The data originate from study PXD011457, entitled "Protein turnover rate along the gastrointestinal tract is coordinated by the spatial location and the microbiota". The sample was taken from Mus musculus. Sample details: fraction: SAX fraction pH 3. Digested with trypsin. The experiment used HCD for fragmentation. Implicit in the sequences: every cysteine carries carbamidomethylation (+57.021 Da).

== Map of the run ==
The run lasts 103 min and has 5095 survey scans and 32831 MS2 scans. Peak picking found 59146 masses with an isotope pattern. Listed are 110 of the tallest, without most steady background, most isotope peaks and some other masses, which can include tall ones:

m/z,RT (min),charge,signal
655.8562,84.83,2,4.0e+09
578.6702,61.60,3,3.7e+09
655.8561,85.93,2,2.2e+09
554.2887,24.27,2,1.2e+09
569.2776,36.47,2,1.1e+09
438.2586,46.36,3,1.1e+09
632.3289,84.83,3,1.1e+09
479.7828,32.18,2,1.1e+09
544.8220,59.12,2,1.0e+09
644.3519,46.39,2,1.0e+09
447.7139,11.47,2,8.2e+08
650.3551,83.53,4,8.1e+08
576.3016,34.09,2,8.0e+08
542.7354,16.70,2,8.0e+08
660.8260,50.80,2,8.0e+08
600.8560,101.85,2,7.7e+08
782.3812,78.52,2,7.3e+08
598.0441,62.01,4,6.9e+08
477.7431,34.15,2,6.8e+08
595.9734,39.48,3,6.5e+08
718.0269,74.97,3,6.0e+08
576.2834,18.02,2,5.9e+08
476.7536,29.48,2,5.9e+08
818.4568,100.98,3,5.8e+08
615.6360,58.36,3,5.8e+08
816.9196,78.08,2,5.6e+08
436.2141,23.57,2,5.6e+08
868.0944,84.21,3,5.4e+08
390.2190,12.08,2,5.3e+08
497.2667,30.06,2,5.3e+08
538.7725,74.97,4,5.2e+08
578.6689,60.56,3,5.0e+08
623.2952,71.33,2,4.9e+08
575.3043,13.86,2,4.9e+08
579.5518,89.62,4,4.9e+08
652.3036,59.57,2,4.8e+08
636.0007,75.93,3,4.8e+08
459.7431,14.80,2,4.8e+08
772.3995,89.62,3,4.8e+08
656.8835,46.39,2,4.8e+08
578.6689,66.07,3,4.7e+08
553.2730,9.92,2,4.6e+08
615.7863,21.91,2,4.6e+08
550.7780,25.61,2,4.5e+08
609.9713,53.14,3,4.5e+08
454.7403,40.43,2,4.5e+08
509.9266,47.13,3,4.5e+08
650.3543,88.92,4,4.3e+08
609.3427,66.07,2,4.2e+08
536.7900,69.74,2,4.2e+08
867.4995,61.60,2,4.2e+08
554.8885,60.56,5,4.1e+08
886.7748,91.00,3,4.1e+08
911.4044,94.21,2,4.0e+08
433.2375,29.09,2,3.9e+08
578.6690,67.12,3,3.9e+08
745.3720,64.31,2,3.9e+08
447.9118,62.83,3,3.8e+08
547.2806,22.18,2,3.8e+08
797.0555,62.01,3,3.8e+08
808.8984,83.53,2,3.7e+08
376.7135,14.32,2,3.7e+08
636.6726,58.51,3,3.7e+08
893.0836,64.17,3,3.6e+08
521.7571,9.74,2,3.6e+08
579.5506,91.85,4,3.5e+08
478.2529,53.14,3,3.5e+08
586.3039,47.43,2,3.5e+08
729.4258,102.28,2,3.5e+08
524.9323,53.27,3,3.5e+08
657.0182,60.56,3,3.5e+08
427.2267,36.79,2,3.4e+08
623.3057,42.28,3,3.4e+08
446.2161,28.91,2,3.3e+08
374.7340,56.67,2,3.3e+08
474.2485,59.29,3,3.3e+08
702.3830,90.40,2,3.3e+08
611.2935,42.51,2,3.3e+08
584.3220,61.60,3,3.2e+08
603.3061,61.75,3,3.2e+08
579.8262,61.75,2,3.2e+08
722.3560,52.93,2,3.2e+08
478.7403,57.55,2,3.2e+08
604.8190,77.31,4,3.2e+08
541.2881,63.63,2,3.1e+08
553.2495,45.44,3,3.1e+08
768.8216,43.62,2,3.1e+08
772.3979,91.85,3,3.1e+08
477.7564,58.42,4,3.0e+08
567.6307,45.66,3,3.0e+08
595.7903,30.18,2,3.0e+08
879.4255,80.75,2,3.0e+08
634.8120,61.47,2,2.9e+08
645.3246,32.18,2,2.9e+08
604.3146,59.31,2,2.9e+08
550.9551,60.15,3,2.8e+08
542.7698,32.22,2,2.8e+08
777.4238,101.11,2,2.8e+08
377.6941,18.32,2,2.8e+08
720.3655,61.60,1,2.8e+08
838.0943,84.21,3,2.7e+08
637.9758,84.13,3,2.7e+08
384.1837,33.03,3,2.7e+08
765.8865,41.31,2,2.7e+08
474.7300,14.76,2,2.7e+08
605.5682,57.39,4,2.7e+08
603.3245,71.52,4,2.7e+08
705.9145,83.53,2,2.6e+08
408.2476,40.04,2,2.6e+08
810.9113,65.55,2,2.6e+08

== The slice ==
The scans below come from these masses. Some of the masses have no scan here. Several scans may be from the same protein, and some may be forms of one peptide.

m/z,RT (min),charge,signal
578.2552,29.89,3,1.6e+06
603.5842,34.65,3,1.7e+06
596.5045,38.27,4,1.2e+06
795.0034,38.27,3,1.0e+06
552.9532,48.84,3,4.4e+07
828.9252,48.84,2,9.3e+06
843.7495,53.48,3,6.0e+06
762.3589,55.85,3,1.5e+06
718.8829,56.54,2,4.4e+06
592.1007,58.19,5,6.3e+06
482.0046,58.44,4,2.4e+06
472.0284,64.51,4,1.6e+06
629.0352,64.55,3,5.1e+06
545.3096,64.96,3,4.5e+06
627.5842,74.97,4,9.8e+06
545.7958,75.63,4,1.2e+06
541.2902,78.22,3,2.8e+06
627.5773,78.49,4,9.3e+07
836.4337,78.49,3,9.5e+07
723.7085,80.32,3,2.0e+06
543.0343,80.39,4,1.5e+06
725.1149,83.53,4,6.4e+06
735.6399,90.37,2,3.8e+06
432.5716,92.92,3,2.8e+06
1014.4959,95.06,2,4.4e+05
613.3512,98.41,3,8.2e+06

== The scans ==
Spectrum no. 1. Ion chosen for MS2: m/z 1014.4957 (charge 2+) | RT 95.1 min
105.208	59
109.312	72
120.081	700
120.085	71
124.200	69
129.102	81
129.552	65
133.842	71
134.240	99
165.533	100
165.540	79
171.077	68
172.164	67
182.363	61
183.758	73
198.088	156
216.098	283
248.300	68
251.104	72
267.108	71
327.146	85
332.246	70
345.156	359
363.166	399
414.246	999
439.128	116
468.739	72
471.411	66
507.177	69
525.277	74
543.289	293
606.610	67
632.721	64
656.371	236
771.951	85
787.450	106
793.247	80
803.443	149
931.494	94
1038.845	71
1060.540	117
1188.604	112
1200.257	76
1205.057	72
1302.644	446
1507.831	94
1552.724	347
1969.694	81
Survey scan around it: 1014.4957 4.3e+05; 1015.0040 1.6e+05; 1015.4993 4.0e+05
Explained peaks: y4 at 414.246, y5 +E at 543.289, y6 +L at 656.371, y7 +F at 803.443, y8 +Q at 931.494, y9 +E at 1060.540, y11 +GA at 1188.604, y12 +N at 1302.644, y14 +SY at 1552.724, b2 +QS at 216.098, b3 +F at 363.166, y5-H2O at 525.277, b2-H2O at 198.088, b3-H2O at 345.156, internal-SY at 251.104, imm. F at 120.081
Peptide: QSFLSYNGAEQFLEPARA
Probability correct: 0.99
Source protein: ATP-binding cassette sub-family B member 10, mitochondrial (Abcb10, Q9JI39)

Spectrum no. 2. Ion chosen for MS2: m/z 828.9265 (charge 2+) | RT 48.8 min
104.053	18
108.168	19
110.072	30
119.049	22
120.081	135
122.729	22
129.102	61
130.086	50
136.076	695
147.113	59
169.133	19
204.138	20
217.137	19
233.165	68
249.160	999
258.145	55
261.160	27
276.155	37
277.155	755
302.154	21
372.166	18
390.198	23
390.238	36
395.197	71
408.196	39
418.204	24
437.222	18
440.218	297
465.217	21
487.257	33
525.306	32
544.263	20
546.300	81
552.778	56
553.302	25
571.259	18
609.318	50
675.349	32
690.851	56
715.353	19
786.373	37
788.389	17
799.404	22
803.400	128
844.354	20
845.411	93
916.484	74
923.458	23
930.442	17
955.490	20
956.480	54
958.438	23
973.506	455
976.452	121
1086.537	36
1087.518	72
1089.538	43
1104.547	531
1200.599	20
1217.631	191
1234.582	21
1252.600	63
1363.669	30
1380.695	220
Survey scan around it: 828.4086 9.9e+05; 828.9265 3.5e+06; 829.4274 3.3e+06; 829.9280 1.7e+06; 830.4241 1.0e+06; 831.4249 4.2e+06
Explained peaks: y1 +K at 147.113, y2 +E at 276.155, y3 +N at 390.198, y4 +R at 546.300, y6 +QE at 803.400, y7 +I at 916.484, y8 +G at 973.506, y8(2+) at 487.257, y9 +M at 1104.547, y9(2+) at 552.778, y10 +I at 1217.631, y10(2+) at 609.318, y11 +Y at 1380.695, y11(2+) at 690.851, b2 +YI at 277.155, b3 +Y at 440.218, b4 +I at 553.302, y1-H2O at 129.102, y1-NH3 at 130.086, y2-H2O at 258.145, y6-NH3 at 786.373, y8-H2O at 955.490, y8-NH3 at 956.480, y9-H2O at 1086.537, y9-NH3 at 1087.518, y9-NH3(2+) at 544.263, y10-NH3 at 1200.599, a2 at 249.160, a4 at 525.306, internal-IMG at 302.154, internal-IYI at 390.238, internal-YIM at 408.196, internal-YIMG at 465.217, imm. M at 104.053, imm. Y at 136.076
Peptide: YIYIMGIQERNEK
Probability correct: 0.99
Source protein: NAD-dependent malic enzyme, mitochondrial (Me2, Q99KE1)

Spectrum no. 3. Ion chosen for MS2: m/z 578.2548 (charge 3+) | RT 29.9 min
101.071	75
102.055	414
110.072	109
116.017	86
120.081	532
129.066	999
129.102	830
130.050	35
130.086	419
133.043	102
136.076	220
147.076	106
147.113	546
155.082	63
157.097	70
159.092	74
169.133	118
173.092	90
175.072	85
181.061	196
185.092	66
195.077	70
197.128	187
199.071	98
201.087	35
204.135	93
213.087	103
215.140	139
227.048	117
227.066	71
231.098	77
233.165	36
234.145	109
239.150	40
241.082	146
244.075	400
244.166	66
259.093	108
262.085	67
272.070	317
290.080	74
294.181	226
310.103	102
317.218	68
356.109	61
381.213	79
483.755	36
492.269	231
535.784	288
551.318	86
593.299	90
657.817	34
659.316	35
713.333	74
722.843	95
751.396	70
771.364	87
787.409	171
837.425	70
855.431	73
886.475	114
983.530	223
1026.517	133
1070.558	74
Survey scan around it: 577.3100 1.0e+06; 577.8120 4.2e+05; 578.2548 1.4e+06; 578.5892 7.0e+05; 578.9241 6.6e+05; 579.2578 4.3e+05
Explained peaks: y1 +K at 147.113, y2 +F at 294.181, y6 at 787.409, y7 +V at 886.475, y8 +P at 983.530, y8(2+) at 492.269, y9 +S at 1070.558, y9(2+) at 535.784, y10(2+) +D at 593.299, y11(2+) +E at 657.817, b2 +EC at 290.080, y1-H2O at 129.102, y1-NH3 at 130.086, y8-NH3(2+) at 483.755, y12-H2O(2+) at 713.333, b2-H2O at 272.070, a1 at 102.055, a2 at 262.085, internal-SP-CO at 157.097, internal-PV-CO at 169.133, internal-SP at 185.092, internal-PV at 197.128, internal-EE-CO at 231.098, internal-EE-H2O at 241.082, internal-EE at 259.093, imm. F at 120.081, imm. C(cam) at 133.043, imm. Y at 136.076
Peptide: ECEEDSPVSRSYFK
Probability correct: 0.99
Source protein: Kinesin family member 13B (Kif13b, A0A286YCV9)

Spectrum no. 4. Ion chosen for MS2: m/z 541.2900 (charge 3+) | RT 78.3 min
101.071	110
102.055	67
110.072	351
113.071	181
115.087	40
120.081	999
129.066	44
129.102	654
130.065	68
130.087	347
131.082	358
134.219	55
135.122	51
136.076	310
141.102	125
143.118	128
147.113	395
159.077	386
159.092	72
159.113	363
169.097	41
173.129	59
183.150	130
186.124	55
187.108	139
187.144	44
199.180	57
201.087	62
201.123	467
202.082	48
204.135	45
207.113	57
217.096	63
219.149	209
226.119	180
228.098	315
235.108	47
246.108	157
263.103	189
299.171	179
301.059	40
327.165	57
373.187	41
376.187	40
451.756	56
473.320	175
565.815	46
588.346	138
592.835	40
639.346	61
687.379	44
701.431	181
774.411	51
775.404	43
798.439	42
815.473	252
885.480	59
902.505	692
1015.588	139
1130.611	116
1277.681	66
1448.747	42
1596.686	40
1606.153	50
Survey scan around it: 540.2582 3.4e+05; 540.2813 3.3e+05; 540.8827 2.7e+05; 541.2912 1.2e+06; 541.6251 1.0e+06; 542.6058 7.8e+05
Explained peaks: y1 +K at 147.113, y2 +G at 204.135, y3(2+) +L at 159.113, y4 +R at 473.320, y5 +D at 588.346, y6 +L at 701.431, y7 +N at 815.473, y8 +S at 902.505, y8(2+) at 451.756, y9 +I at 1015.588, y10 +D at 1130.611, y10(2+) at 565.815, y11 +F at 1277.681, y11(2+) at 639.346, b2 +TG at 159.077, b3 +S at 246.108, y1-H2O at 129.102, y1-NH3 at 130.087, y2-H2O at 186.124, y2-NH3 at 187.108, y7-NH3 at 798.439, y8-NH3 at 885.480, b3-H2O at 228.098, b4-H2O at 327.165, a2 at 131.082, internal-IS-CO at 173.129, internal-IS at 201.123, internal-SN at 202.082, internal-FD-CO at 235.108, internal-FD at 263.103, internal-FDI at 376.187, imm. F at 120.081
Peptide: TGSVFDISNLDRLGK
Probability correct: 0.99
Source protein: Creatine kinase U-type, mitochondrial (Ckmt1, P30275)

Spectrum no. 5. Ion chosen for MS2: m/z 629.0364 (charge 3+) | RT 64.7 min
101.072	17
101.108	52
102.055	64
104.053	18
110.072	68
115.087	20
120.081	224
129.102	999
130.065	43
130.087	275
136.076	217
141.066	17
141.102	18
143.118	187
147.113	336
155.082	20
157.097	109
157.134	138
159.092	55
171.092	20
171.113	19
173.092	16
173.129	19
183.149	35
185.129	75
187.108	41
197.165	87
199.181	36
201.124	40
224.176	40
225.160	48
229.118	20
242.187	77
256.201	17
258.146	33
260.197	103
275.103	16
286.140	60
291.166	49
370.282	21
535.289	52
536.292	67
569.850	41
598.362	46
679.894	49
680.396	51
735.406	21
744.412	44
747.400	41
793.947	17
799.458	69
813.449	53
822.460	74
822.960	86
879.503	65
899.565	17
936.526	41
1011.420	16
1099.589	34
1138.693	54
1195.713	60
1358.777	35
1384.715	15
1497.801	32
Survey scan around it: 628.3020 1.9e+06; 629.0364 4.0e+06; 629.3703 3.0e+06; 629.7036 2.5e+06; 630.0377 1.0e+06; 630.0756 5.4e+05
Explained peaks: y1 +K at 147.113, y2 +L at 260.197, y8 at 899.565, y11 +PAA at 1138.693, y11(2+) at 569.850, y12 +G at 1195.713, y12(2+) at 598.362, y13 +Y at 1358.777, y13(2+) at 679.894, y14(2+) +E at 744.412, y15(2+) +V at 793.947, y16(2+) +G at 822.460, b2 +KL at 242.187, b7 at 747.400, b16(2+) at 813.449, y1-H2O at 129.102, y1-NH3 at 130.087, y14-H2O(2+) at 735.406, b2-H2O at 224.176, b2-NH3 at 225.160, b3-H2O(2+) at 141.102, a1 at 101.108, internal-GVE at 286.140, imm. E at 102.055, imm. Y at 136.076, y13(2+)+i at 680.396, y16(2+)+i at 822.960
Peptide: KLGVEYGPAAIREAGLLK
Probability correct: 0.99
Source protein: Arginase-2, mitochondrial (Arg2, O08691)

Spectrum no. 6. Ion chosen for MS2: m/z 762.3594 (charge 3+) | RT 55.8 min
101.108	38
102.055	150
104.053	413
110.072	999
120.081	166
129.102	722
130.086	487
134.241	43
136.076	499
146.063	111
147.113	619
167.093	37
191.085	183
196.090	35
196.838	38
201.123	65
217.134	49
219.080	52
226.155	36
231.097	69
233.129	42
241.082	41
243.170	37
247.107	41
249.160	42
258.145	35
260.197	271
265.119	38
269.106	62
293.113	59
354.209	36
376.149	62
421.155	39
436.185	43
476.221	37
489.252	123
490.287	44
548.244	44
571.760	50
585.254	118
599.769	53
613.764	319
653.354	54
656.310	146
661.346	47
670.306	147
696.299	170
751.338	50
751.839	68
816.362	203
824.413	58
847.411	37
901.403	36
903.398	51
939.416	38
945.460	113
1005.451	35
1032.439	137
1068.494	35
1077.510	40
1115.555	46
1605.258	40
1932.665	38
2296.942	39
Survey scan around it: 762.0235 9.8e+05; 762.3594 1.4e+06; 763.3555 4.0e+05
Explained peaks: none
Peptide: unknown

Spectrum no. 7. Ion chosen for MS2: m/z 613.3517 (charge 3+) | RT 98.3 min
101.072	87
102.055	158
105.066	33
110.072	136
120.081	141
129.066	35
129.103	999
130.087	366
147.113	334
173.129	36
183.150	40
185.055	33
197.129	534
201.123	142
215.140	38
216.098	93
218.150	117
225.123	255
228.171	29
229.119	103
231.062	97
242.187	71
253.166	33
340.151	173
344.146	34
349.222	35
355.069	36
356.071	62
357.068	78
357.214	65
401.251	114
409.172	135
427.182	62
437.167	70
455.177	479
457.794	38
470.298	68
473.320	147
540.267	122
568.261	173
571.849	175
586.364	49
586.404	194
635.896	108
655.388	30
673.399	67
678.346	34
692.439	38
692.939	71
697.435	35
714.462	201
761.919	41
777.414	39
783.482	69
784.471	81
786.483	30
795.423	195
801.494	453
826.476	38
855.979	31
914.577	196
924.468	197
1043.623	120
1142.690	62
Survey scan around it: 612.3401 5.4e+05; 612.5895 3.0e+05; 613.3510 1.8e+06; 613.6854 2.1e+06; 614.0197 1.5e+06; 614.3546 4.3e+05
Explained peaks: y1 +K at 147.113, y2 +A at 218.150, y4 +RV at 473.320, y5 +L at 586.404, y6 +Q at 714.462, y7 +S at 801.494, y7(2+) at 401.251, y8 +L at 914.577, y8(2+) at 457.794, y9 +E at 1043.623, y10 +V at 1142.690, y10(2+) at 571.849, y11(2+) +K at 635.896, y12(2+) +L at 692.439, b2 +[Gln->pyro-Glu]-QL at 225.123, b3 +D at 340.151, b4 +D at 455.177, b5 +L at 568.261, b7 +KV at 795.423, b8 +E at 924.468, y1-H2O at 129.103, y1-NH3 at 130.087, y2-NH3 at 201.123, y6-NH3 at 697.435, y6-NH3(2+) at 349.222, y7-H2O at 783.482, y7-NH3 at 784.471, b4-H2O at 437.167, b6-H2O at 678.346, b7-H2O at 777.414, a2 at 197.129, a4 at 427.182, a5 at 540.267, internal-SQ at 216.098, internal-KV at 228.171, internal-LD at 229.119, internal-DD at 231.062, internal-LK at 242.187, internal-LDD at 344.146, internal-DLK at 357.214, internal-LKVE at 470.298, imm. Q at 101.072, imm. E at 102.055
Peptide: [Gln->pyro-Glu]-QLDDLKVELSQLRVAK
Probability correct: 0.99
Source protein: Large ribosomal subunit protein uL29 (Rpl35, Q6ZWV7)

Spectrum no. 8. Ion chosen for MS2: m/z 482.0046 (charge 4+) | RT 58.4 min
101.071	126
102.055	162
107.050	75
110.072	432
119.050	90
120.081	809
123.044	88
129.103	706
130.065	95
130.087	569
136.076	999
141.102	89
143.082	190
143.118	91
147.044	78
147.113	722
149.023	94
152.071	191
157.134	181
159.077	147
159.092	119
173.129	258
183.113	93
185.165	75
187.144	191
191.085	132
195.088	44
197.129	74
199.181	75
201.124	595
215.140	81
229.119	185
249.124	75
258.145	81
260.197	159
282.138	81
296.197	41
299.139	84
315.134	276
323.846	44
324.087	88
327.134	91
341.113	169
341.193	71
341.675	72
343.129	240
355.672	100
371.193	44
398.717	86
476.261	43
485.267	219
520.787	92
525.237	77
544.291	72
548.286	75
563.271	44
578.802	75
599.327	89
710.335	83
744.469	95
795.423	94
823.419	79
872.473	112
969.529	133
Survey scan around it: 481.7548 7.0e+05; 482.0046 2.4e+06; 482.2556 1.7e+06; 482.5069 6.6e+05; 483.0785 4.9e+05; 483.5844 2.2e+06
Explained peaks: none
Peptide: no reliable match

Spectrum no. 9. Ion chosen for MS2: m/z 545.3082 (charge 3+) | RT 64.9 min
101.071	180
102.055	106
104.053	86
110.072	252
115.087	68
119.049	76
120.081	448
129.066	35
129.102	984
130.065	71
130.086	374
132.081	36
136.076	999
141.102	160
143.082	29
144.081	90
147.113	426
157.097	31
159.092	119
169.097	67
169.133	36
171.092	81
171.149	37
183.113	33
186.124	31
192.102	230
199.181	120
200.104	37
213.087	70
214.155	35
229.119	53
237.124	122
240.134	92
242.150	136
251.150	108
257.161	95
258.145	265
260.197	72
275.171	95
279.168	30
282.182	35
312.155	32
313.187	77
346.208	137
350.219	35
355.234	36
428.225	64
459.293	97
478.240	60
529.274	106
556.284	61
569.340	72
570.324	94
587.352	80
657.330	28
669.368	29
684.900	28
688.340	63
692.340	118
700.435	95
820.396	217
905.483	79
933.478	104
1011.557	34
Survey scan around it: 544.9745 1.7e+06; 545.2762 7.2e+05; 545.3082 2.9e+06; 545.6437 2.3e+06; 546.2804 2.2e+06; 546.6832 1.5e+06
Explained peaks: y1 +K at 147.113, y2 +Q at 275.171, y3 +A at 346.208, y4 +L at 459.293, y5 +Q at 587.352, y6 +L at 700.435, y12(2+) at 684.900, b4 at 478.240, b6 +VD at 692.340, b7 +Q at 820.396, b8 +L at 933.478, y1-H2O at 129.102, y1-NH3 at 130.086, y2-H2O at 257.161, y2-NH3 at 258.145, y5-NH3 at 570.324, y10-H2O(2+) at 569.340, a2 at 237.124, a8 at 905.483, internal-AQ at 200.104, internal-QL-CO at 214.155, internal-QL at 242.150, internal-QLA at 313.187, internal-QLL at 355.234, internal-GRVD at 428.225, imm. Q at 101.071, imm. Y at 136.076
Peptide: YTGRVDQLLQLAQK at M+1
Probability correct: 0.99
Source protein: ATP-binding cassette sub-family B member 10, mitochondrial (Abcb10, Q9JI39)

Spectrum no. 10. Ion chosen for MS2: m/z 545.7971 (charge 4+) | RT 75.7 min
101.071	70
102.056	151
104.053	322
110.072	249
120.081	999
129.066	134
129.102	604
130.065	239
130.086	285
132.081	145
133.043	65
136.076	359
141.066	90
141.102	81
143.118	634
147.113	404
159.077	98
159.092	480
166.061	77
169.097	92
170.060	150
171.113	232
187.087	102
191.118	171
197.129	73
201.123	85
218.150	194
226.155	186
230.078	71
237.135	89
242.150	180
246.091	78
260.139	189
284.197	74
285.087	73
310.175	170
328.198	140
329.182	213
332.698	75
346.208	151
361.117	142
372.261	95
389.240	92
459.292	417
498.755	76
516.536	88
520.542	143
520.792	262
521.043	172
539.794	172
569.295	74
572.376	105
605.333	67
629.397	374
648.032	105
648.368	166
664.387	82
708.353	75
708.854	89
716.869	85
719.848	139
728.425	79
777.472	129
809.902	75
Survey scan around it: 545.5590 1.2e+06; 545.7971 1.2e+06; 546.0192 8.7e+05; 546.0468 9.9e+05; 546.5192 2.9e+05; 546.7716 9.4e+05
Explained peaks: y1 +K at 147.113, y2 +A at 218.150, y3 +Q at 346.208, y4 +I at 459.292, y5 +I at 572.376, y6 +G at 629.397, b2 +MN at 246.091, b3 +D at 361.117, b10(2+) at 569.295, b12(2+) +WD at 719.848, y1-H2O at 129.102, y1-NH3 at 130.086, y2-NH3 at 201.123, y3-H2O at 328.198, y3-NH3 at 329.182, internal-LGI at 284.197, internal-PRKNPA at 664.387, imm. Q at 101.071, imm. M at 104.053, imm. W at 159.092
Peptide: MNDPRKNPALWDLGIIQAK
Probability correct: 0.99
Source protein: Kinesin family member 13B (Kif13b, A0A286YCV9)

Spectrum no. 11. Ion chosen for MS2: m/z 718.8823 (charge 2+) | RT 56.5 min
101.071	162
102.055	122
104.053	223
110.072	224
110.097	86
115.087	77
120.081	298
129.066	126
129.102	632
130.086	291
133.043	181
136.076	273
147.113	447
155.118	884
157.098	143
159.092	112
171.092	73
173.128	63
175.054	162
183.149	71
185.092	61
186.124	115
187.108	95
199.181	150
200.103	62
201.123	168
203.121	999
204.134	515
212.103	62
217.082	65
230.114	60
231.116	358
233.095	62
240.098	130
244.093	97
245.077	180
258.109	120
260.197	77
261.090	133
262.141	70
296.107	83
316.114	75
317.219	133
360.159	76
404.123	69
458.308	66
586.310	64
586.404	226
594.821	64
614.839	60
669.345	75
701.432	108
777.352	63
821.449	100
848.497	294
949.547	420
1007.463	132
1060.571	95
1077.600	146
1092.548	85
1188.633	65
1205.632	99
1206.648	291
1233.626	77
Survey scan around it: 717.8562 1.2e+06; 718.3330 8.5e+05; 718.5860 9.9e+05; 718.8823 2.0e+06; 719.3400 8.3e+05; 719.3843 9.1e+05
Explained peaks: y1 +K at 147.113, y2 +G at 204.134, y3 +I at 317.219, y5 +RL at 586.404, y6 +D at 701.432, y7 +F at 848.497, y8 +T at 949.547, y9 +Q at 1077.600, y10 +E at 1206.648, y11(2+) +M at 669.345, b2 +VM at 231.116, b3 +E at 360.159, b8 at 1007.463, b10 +LI at 1233.626, y1-H2O at 129.102, y1-NH3 at 130.086, y2-H2O at 186.124, y2-NH3 at 187.108, y9-NH3 at 1060.571, y10-H2O at 1188.633, y10-H2O(2+) at 594.821, a2 at 203.121, a10 at 1205.632, internal-QT-H2O at 212.103, internal-QT at 230.114, internal-ME-CO at 233.095, internal-EQ-H2O at 240.098, internal-EQ at 258.109, internal-ME at 261.090, imm. Q at 101.071, imm. E at 102.055, imm. M at 104.053, imm. F at 120.081
Peptide: VMEQTFDRLIGK
Probability correct: 0.99
Source protein: Arginase-2, mitochondrial (Arg2, O08691)

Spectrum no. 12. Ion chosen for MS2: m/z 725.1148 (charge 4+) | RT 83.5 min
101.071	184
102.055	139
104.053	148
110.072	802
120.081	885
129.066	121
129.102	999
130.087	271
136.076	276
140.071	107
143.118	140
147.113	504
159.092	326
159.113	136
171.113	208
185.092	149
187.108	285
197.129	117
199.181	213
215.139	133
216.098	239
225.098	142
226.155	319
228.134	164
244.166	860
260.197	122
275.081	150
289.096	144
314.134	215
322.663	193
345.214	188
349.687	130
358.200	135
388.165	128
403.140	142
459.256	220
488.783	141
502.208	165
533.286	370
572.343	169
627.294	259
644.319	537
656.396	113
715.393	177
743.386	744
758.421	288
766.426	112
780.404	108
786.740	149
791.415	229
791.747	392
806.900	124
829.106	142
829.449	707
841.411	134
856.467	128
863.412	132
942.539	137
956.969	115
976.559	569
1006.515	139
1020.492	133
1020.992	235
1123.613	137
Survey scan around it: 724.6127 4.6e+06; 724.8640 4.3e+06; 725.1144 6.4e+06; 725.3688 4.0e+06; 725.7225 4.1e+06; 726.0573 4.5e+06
Explained peaks: none
Peptide: no reliable match

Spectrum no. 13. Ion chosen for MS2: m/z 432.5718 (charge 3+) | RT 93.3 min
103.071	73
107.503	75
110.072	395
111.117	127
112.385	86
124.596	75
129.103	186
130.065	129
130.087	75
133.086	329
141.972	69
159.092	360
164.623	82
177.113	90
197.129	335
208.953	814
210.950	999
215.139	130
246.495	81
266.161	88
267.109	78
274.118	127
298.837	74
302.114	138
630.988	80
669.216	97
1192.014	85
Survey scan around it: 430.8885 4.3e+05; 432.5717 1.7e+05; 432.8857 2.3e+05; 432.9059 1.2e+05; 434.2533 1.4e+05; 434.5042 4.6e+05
Explained peaks: none
Peptide: no reliable match

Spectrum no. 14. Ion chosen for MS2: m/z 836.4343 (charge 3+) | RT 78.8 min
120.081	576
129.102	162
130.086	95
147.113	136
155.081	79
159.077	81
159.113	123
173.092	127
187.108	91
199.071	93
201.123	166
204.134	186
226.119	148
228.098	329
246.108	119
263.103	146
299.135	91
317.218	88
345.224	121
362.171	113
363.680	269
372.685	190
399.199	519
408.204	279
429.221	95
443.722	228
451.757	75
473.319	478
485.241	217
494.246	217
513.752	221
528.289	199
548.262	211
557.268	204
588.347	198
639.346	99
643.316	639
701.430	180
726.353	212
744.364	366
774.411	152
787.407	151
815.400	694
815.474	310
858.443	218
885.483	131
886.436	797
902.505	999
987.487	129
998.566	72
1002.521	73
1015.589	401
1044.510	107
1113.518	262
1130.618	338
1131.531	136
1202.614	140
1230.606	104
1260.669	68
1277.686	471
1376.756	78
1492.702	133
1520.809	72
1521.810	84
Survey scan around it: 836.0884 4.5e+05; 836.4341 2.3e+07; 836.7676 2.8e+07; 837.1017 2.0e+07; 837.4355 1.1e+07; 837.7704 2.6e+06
Against scan 4, this peptide measures about 885.43 Da heavier. Recurring here: that scan's y6, y7, y8, y8(2+), y9, y10, y11 and y11(2+). Moved by the same mass: that scan's b2 to 1044.510 (b12 here), b3 to 1131.531 (b13 here).
Explained peaks: y1 +K at 147.113, y2 +G at 204.134, y3 +L at 317.218, y3(2+) at 159.113, y4 +R at 473.319, y5 +D at 588.347, y6 +L at 701.430, y7 +N at 815.474, y8 +S at 902.505, y8(2+) at 451.757, y9 +I at 1015.589, y10 +D at 1130.618, y11 +F at 1277.686, y11(2+) at 639.346, y12 +V at 1376.756, y14 +GS at 1520.809, b5 at 429.221, b6 +V at 528.289, b7 +D at 643.316, b8 +T at 744.364, b8(2+) at 372.685, b9 +A at 815.400, b9(2+) at 408.204, b10 +A at 886.436, b10(2+) at 443.722, b11 +T at 987.487, b11(2+) at 494.246, b12 +G at 1044.510, b13 +S at 1131.531, b14 +V at 1230.606, b16 +FD at 1492.702, y1-H2O at 129.102, y1-NH3 at 130.086, y2-NH3 at 187.108, y8-NH3 at 885.483, y9-NH3 at 998.566, y11-NH3 at 1260.669, b8-H2O at 726.353, b8-H2O(2+) at 363.680, b9-H2O(2+) at 399.199, b11-H2O(2+) at 485.241, b12-H2O(2+) at 513.752, b13-H2O at 1113.518, b13-H2O(2+) at 557.268, a9 at 787.407, a10 at 858.443, a14 at 1202.614, internal-TA-H2O at 155.081, internal-GT at 159.077, internal-TA at 173.092, internal-IS at 201.123, internal-TGS-H2O at 228.098, internal-TGS at 246.108, internal-FD at 263.103, internal-VFD at 362.171, imm. F at 120.081, y14+i at 1521.810
Peptide: RGTGGVDTAATGSVFDISNLDRLGK
Probability correct: 0.99
Source protein: Creatine kinase U-type, mitochondrial (Ckmt1, P30275)

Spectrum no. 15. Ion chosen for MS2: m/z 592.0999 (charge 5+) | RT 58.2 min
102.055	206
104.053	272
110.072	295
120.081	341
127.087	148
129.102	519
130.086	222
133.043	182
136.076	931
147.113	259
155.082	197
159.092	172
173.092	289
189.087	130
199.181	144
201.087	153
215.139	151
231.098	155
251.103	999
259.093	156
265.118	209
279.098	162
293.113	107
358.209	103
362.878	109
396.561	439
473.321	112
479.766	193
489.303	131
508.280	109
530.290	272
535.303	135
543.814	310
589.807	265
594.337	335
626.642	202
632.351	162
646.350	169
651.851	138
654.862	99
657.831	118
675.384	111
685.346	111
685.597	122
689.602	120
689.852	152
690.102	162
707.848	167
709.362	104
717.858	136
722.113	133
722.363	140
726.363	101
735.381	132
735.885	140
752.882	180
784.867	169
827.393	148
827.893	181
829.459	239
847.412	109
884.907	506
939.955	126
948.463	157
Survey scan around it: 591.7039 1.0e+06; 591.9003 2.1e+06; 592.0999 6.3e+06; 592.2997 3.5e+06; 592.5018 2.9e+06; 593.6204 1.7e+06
Explained peaks: y1 +K at 147.113, y4 +IQT at 489.303, y5 +W at 675.384, y7 +GP at 829.459, y9(2+) +MV at 530.290, y1-H2O at 129.102, y1-NH3 at 130.086, y3-H2O at 358.209, b14-NH3(2+) at 847.412, b16-H2O(2+) at 939.955, imm. E at 102.055, imm. M at 104.053, imm. H at 110.072, imm. F at 120.081, imm. W at 159.092
Peptide: QQSNEHLRRQFASQAN[Deamidated]MVGPWIQTK at M+1
Probability correct: 0.20
Not ruled out: QQSN[Deamidated]EHLRRQFASQANMVGPWIQTK at M+1, probability 0.15; QQSNEHLRRQFASQANMVGPWIQTK at M+2, probability 0.05
The extra dalton could be deamidation or an isotope peak.
Source protein: Alpha-actinin-4 (Actn4, P57780), if the peptide is right

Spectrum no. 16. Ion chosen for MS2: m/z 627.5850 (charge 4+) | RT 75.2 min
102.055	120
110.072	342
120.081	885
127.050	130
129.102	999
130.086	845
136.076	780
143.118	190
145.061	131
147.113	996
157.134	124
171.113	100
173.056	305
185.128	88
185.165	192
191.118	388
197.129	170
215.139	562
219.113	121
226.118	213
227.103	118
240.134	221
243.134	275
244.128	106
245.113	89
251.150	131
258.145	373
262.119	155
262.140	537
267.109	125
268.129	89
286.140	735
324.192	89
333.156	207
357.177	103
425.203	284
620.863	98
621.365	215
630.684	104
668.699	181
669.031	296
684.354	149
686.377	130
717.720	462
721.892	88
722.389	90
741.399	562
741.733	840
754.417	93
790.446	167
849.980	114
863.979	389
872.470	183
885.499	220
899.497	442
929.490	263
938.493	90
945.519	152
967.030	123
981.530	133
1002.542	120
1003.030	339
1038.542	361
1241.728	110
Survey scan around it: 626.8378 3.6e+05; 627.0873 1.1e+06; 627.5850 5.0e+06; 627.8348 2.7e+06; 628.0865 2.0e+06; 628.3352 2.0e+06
Explained peaks: y1 +K at 147.113, y2 +D at 262.140, y3 +Y at 425.203, y15(2+) at 945.519, y15(3+) at 630.684, y16(2+) +N at 1002.542, y16(3+) at 668.699, y17(3+) +F at 717.720, y18(3+) +A at 741.399, b2 +DG at 173.056, b3 +L at 286.140, b4 +A at 357.177, y1-H2O at 129.102, y1-NH3 at 130.086, y2-H2O at 244.128, y2-NH3 at 245.113, b3-H2O at 268.129, a2 at 145.061, a3 at 258.145, internal-GL-CO at 143.118, internal-LA-CO at 157.134, internal-GL at 171.113, internal-LA at 185.128, internal-AF-CO at 191.118, internal-EL-CO at 215.139, internal-AF at 219.113, internal-PE at 227.103, internal-EL at 243.134, internal-IH at 251.150, internal-FN at 262.119, internal-AFN at 333.156, imm. E at 102.055, imm. H at 110.072, imm. F at 120.081, imm. Y at 136.076, y16(3+)+i at 669.031, y18(3+)+i at 741.733
Peptide: DGLAFNALIHRHRPELIEYDK
Probability correct: 0.90
Source protein: Alpha-actinin-4 (Actn4, P57780)

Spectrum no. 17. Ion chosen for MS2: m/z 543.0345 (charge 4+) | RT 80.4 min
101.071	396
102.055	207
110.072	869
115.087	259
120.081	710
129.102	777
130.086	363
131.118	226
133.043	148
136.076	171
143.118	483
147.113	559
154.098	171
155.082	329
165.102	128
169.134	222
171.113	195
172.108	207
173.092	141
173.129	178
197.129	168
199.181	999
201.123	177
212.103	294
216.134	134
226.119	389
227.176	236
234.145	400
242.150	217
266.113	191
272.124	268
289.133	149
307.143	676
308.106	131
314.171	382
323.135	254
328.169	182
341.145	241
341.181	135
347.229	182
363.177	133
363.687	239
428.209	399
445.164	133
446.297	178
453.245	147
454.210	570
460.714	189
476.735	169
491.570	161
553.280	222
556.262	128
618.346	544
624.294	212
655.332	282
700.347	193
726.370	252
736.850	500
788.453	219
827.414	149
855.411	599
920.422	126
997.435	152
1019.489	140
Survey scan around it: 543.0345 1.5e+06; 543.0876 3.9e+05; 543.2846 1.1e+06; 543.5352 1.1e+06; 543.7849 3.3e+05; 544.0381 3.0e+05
Explained peaks: y1 +K at 147.113, y2 +C at 307.143, y3 +F at 454.210, y4 +V at 553.280, y5 +F at 700.347, y7 +CH at 997.435, y9(2+) +HL at 624.294, y11(2+) +PQ at 736.850, y11(3+) at 491.570, b2 +IL at 227.176, y1-H2O at 129.102, y1-NH3 at 130.086, y2-H2O at 289.133, a2 at 199.181, internal-PQH at 363.177, internal-CHF at 445.164, imm. Q at 101.071, imm. H at 110.072, imm. F at 120.081, imm. C(cam) at 133.043
Peptide: ILQATGLPQHLCHFVFCK
Probability correct: 0.99
Source protein: Kinesin family member 13B (Kif13b, A0A286YCV9)

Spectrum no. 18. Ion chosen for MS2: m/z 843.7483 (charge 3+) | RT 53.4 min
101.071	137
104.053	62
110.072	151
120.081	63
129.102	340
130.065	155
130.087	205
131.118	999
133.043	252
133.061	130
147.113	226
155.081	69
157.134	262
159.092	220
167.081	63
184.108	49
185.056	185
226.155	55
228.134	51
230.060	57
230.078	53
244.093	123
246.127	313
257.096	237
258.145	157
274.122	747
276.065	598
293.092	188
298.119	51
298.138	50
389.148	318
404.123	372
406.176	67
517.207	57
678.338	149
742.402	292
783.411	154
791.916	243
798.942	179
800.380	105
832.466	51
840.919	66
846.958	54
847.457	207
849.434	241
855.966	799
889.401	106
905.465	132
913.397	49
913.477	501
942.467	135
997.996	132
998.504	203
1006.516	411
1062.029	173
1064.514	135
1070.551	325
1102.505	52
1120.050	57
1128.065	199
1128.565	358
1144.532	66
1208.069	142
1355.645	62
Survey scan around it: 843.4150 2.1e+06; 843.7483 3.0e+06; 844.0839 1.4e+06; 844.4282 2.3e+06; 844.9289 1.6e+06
Explained peaks: y1 +K at 147.113, y13(2+) at 742.402, y14(2+) +L at 798.942, y15(2+) +N at 855.966, y16(2+) +D at 913.477, y17(2+) +W at 1006.516, y18(2+) +Q at 1070.551, y19(2+) +D at 1128.065, y20(2+) +C at 1208.069, b2 +IC at 274.122, b3 +D at 389.148, b4 +Q at 517.207, y1-H2O at 129.102, y1-NH3 at 130.087, y2-H2O at 258.145, y15-H2O(2+) at 846.958, y15-NH3(2+) at 847.457, y17-NH3(2+) at 997.996, y18-NH3(2+) at 1062.029, a2 at 246.127, internal-NL at 228.134, internal-DN at 230.078, internal-DQ at 244.093, internal-CD at 276.065, internal-CDQ at 404.123, imm. Q at 101.071, imm. H at 110.072, imm. C(cam) at 133.043, imm. W at 159.092, y17-NH3(2+)+i at 998.504, y19(2+)+i at 1128.565
Peptide: ICDQWDNLGSLTHSRREALEK at M+1
Probability correct: 0.90
Source protein: Alpha-actinin-4 (Actn4, P57780)

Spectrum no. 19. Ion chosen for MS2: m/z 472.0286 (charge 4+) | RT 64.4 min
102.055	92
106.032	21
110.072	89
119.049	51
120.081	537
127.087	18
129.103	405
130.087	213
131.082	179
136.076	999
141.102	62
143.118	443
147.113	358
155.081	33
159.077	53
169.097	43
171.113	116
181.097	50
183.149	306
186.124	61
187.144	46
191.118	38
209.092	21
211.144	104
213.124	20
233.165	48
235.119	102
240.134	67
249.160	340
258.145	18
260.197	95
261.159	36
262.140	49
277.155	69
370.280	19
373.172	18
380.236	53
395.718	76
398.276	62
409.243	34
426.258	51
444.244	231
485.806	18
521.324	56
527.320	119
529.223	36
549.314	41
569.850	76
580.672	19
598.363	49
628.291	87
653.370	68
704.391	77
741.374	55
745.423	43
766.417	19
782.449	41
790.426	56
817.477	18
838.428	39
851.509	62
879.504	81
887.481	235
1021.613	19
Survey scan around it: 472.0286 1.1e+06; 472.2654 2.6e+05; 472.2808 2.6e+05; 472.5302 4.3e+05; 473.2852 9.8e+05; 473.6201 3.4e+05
The same neutral mass as scan 5, in a different charge state and at about the same time. Recurring here: scan 5's y1, y2, y11(2+) and y12(2+).
Explained peaks: y1 +K at 147.113, y2 +L at 260.197, y3(2+) +L at 187.144, y9(2+) at 485.806, y10(2+) +A at 521.324, y11(2+) +P at 569.850, y11(3+) at 380.236, y12(2+) +G at 598.363, b4 at 398.276, b5 +E at 527.320, y1-H2O at 129.103, y1-NH3 at 130.087, b3-H2O(2+) at 141.102, a4 at 370.280, internal-PAA at 240.134, imm. E at 102.055, imm. Y at 136.076
Peptide: KLGVEYGPAAIREAGLLK
Probability correct: 0.99
Source protein: Arginase-2, mitochondrial (Arg2, O08691)

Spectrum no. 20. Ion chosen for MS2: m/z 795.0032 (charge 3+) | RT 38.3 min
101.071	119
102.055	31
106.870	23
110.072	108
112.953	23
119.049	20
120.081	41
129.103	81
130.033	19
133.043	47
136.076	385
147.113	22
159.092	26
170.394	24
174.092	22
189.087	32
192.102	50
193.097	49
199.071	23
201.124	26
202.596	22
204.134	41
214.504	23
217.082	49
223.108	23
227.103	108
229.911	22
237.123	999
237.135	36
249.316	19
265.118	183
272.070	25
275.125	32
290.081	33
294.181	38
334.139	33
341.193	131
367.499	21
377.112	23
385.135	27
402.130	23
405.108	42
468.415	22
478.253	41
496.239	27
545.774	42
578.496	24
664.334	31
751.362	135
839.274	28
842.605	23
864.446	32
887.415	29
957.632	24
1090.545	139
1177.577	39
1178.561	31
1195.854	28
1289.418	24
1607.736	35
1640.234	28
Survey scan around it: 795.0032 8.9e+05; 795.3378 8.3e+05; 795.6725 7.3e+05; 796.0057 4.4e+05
Explained peaks: y1 +K at 147.113, y2 +G at 204.134, y3 +H at 341.193, y4 +H at 478.253, y5 +W at 664.334, y6 +S at 751.362, y7 +I at 864.446, y9 +PE at 1090.545, y9(2+) at 545.774, y10 +S at 1177.577, b2 +TY at 265.118, y1-H2O at 129.103, b3-H2O at 334.139, a2 at 237.123, internal-SE-CO at 189.087, internal-SE-H2O at 199.071, internal-IS at 201.124, internal-SE at 217.082, internal-PE at 227.103, internal-EC-H2O at 272.070, internal-HH at 275.125, internal-EC at 290.081, internal-SEC at 377.112, internal-CED at 405.108, imm. E at 102.055, imm. H at 110.072, imm. C(cam) at 133.043, imm. Y at 136.076, imm. W at 159.092
Peptide: TYSECEDGTYSPEISWHHGK
Probability correct: 0.99
Source protein: Phosphatidylserine synthase 1 (Ptdss1, Q99LH2)

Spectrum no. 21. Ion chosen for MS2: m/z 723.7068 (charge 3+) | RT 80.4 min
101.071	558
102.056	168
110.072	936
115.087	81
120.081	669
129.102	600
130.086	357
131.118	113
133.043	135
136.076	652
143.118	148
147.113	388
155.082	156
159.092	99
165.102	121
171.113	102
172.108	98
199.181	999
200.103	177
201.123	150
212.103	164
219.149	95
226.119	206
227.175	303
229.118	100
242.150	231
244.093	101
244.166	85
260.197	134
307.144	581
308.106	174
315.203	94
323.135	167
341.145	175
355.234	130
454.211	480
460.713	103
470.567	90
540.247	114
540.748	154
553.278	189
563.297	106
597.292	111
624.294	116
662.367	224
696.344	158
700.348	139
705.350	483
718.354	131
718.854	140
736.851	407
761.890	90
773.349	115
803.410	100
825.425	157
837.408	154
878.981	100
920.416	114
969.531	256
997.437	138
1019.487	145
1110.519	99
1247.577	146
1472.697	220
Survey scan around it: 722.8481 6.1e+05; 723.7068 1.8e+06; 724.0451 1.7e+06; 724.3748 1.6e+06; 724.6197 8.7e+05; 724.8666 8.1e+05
The same neutral mass as scan 17, at another charge and at about the same time. The peaks in common include scan 17's y1, y2, y3, y4, y5, y7, y9(2+) and y11(2+).
Explained peaks: y1 +K at 147.113, y2 +C at 307.144, y3 +F at 454.211, y4 +V at 553.278, y5 +F at 700.348, y6 +H at 837.408, y7 +C at 997.437, y8 +L at 1110.519, y9 +H at 1247.577, y9(2+) at 624.294, y11 +PQ at 1472.697, y11(2+) at 736.851, b2 +IL at 227.175, b3 +Q at 355.234, y1-H2O at 129.102, y1-NH3 at 130.086, a2 at 199.181, internal-GL-CO at 143.118, internal-GL at 171.113, internal-QA-CO at 172.108, internal-QA at 200.103, internal-PQ at 226.119, internal-LQ at 242.150, internal-FC at 308.106, internal-PQHLCH at 773.349, imm. Q at 101.071, imm. H at 110.072, imm. F at 120.081, imm. C(cam) at 133.043
Peptide: ILQATGLPQHLCHFVFCK
Probability correct: 0.99
Source protein: Kinesin family member 13B (Kif13b, A0A286YCV9)
Probable second peptide in the scan: LLRFQSSHHSTDITSLDQYVERMK (4+, m/z 723.62): y4 at 563.297, y5 at 662.367, y6 at 825.425, b8 at 969.531

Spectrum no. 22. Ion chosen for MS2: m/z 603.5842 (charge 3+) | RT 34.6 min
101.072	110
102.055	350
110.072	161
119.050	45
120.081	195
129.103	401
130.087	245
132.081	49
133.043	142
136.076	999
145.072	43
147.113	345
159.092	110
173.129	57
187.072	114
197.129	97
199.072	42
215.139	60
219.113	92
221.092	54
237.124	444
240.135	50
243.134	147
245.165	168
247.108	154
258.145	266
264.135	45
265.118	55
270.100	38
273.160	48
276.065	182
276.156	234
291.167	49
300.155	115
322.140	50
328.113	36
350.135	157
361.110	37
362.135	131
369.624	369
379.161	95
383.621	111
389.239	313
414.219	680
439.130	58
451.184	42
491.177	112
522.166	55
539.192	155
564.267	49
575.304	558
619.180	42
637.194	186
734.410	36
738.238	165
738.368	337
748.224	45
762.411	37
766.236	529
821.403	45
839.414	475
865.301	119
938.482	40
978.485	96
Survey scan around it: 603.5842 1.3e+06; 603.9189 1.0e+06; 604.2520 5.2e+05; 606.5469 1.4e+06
Explained peaks: none
Peptide: not identified

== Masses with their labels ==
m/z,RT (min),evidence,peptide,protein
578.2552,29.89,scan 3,ECEEDSPVSRSYFK,Kif13b
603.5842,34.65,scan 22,unknown,-
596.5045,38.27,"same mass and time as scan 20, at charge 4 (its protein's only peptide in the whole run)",TYSECEDGTYSPEISWHHGK,Ptdss1 (rests on one peptide)
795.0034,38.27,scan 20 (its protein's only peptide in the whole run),TYSECEDGTYSPEISWHHGK,Ptdss1 (rests on one peptide)
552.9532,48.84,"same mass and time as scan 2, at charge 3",YIYIMGIQERNEK,Me2
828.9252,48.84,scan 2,YIYIMGIQERNEK,Me2
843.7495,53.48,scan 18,ICDQWDNLGSLTHSRREALEK at M+1,Actn4
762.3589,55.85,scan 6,unknown,-
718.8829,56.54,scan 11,VMEQTFDRLIGK,Arg2
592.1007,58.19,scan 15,QQSNEHLRRQFASQAN[Deamidated]MVGPWIQTK at M+1 (only a guess),"Actn4, if the peptide is right"
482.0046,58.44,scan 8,unknown,-
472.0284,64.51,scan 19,KLGVEYGPAAIREAGLLK,Arg2
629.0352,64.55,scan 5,KLGVEYGPAAIREAGLLK,Arg2
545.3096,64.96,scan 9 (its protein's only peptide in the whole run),YTGRVDQLLQLAQK at M+1,Abcb10 (rests on one peptide)
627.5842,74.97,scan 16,DGLAFNALIHRHRPELIEYDK,Actn4
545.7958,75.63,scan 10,MNDPRKNPALWDLGIIQAK,Kif13b
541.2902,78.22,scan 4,TGSVFDISNLDRLGK,Ckmt1
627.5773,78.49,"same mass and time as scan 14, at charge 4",RGTGGVDTAATGSVFDISNLDRLGK,Ckmt1
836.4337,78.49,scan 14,RGTGGVDTAATGSVFDISNLDRLGK,Ckmt1
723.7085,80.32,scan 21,ILQATGLPQHLCHFVFCK,Kif13b
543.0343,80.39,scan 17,ILQATGLPQHLCHFVFCK,Kif13b
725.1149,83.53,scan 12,unknown,-
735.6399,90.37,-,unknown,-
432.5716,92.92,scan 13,unknown,-
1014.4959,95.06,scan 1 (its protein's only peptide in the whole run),QSFLSYNGAEQFLEPARA,Abcb10 (rests on one peptide)
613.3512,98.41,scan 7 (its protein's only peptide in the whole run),[Gln->pyro-Glu]-QLDDLKVELSQLRVAK,Rpl35 (rests on one peptide)

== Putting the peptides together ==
- Scans 1 and 9: 2 peptides of ATP-binding cassette sub-family B member 10, mitochondrial (Abcb10, Q9JI39). These scans cover residues 342-355 and 698-715 of its 715 residues.
- Scans 3, 10, 17 and 21: 3 peptides of Kinesin family member 13B (Kif13b, A0A286YCV9). These scans cover residues 772-785, 874-891 and 956-974 of its 1847 residues.
- Scans 4 and 14: 2 peptides of Creatine kinase U-type, mitochondrial (Ckmt1, P30275). These scans cover residues 354-378 of its 418 residues.
- Scans 5, 11 and 19: 2 peptides of Arginase-2, mitochondrial (Arg2, O08691). These scans cover residues 39-56 and 230-241 of its 354 residues.
- Scans 16 and 18: 2 peptides of Alpha-actinin-4 (Actn4, P57780). These scans cover residues 195-215 and 499-519 of its 912 residues. Scan 15 may belong here too.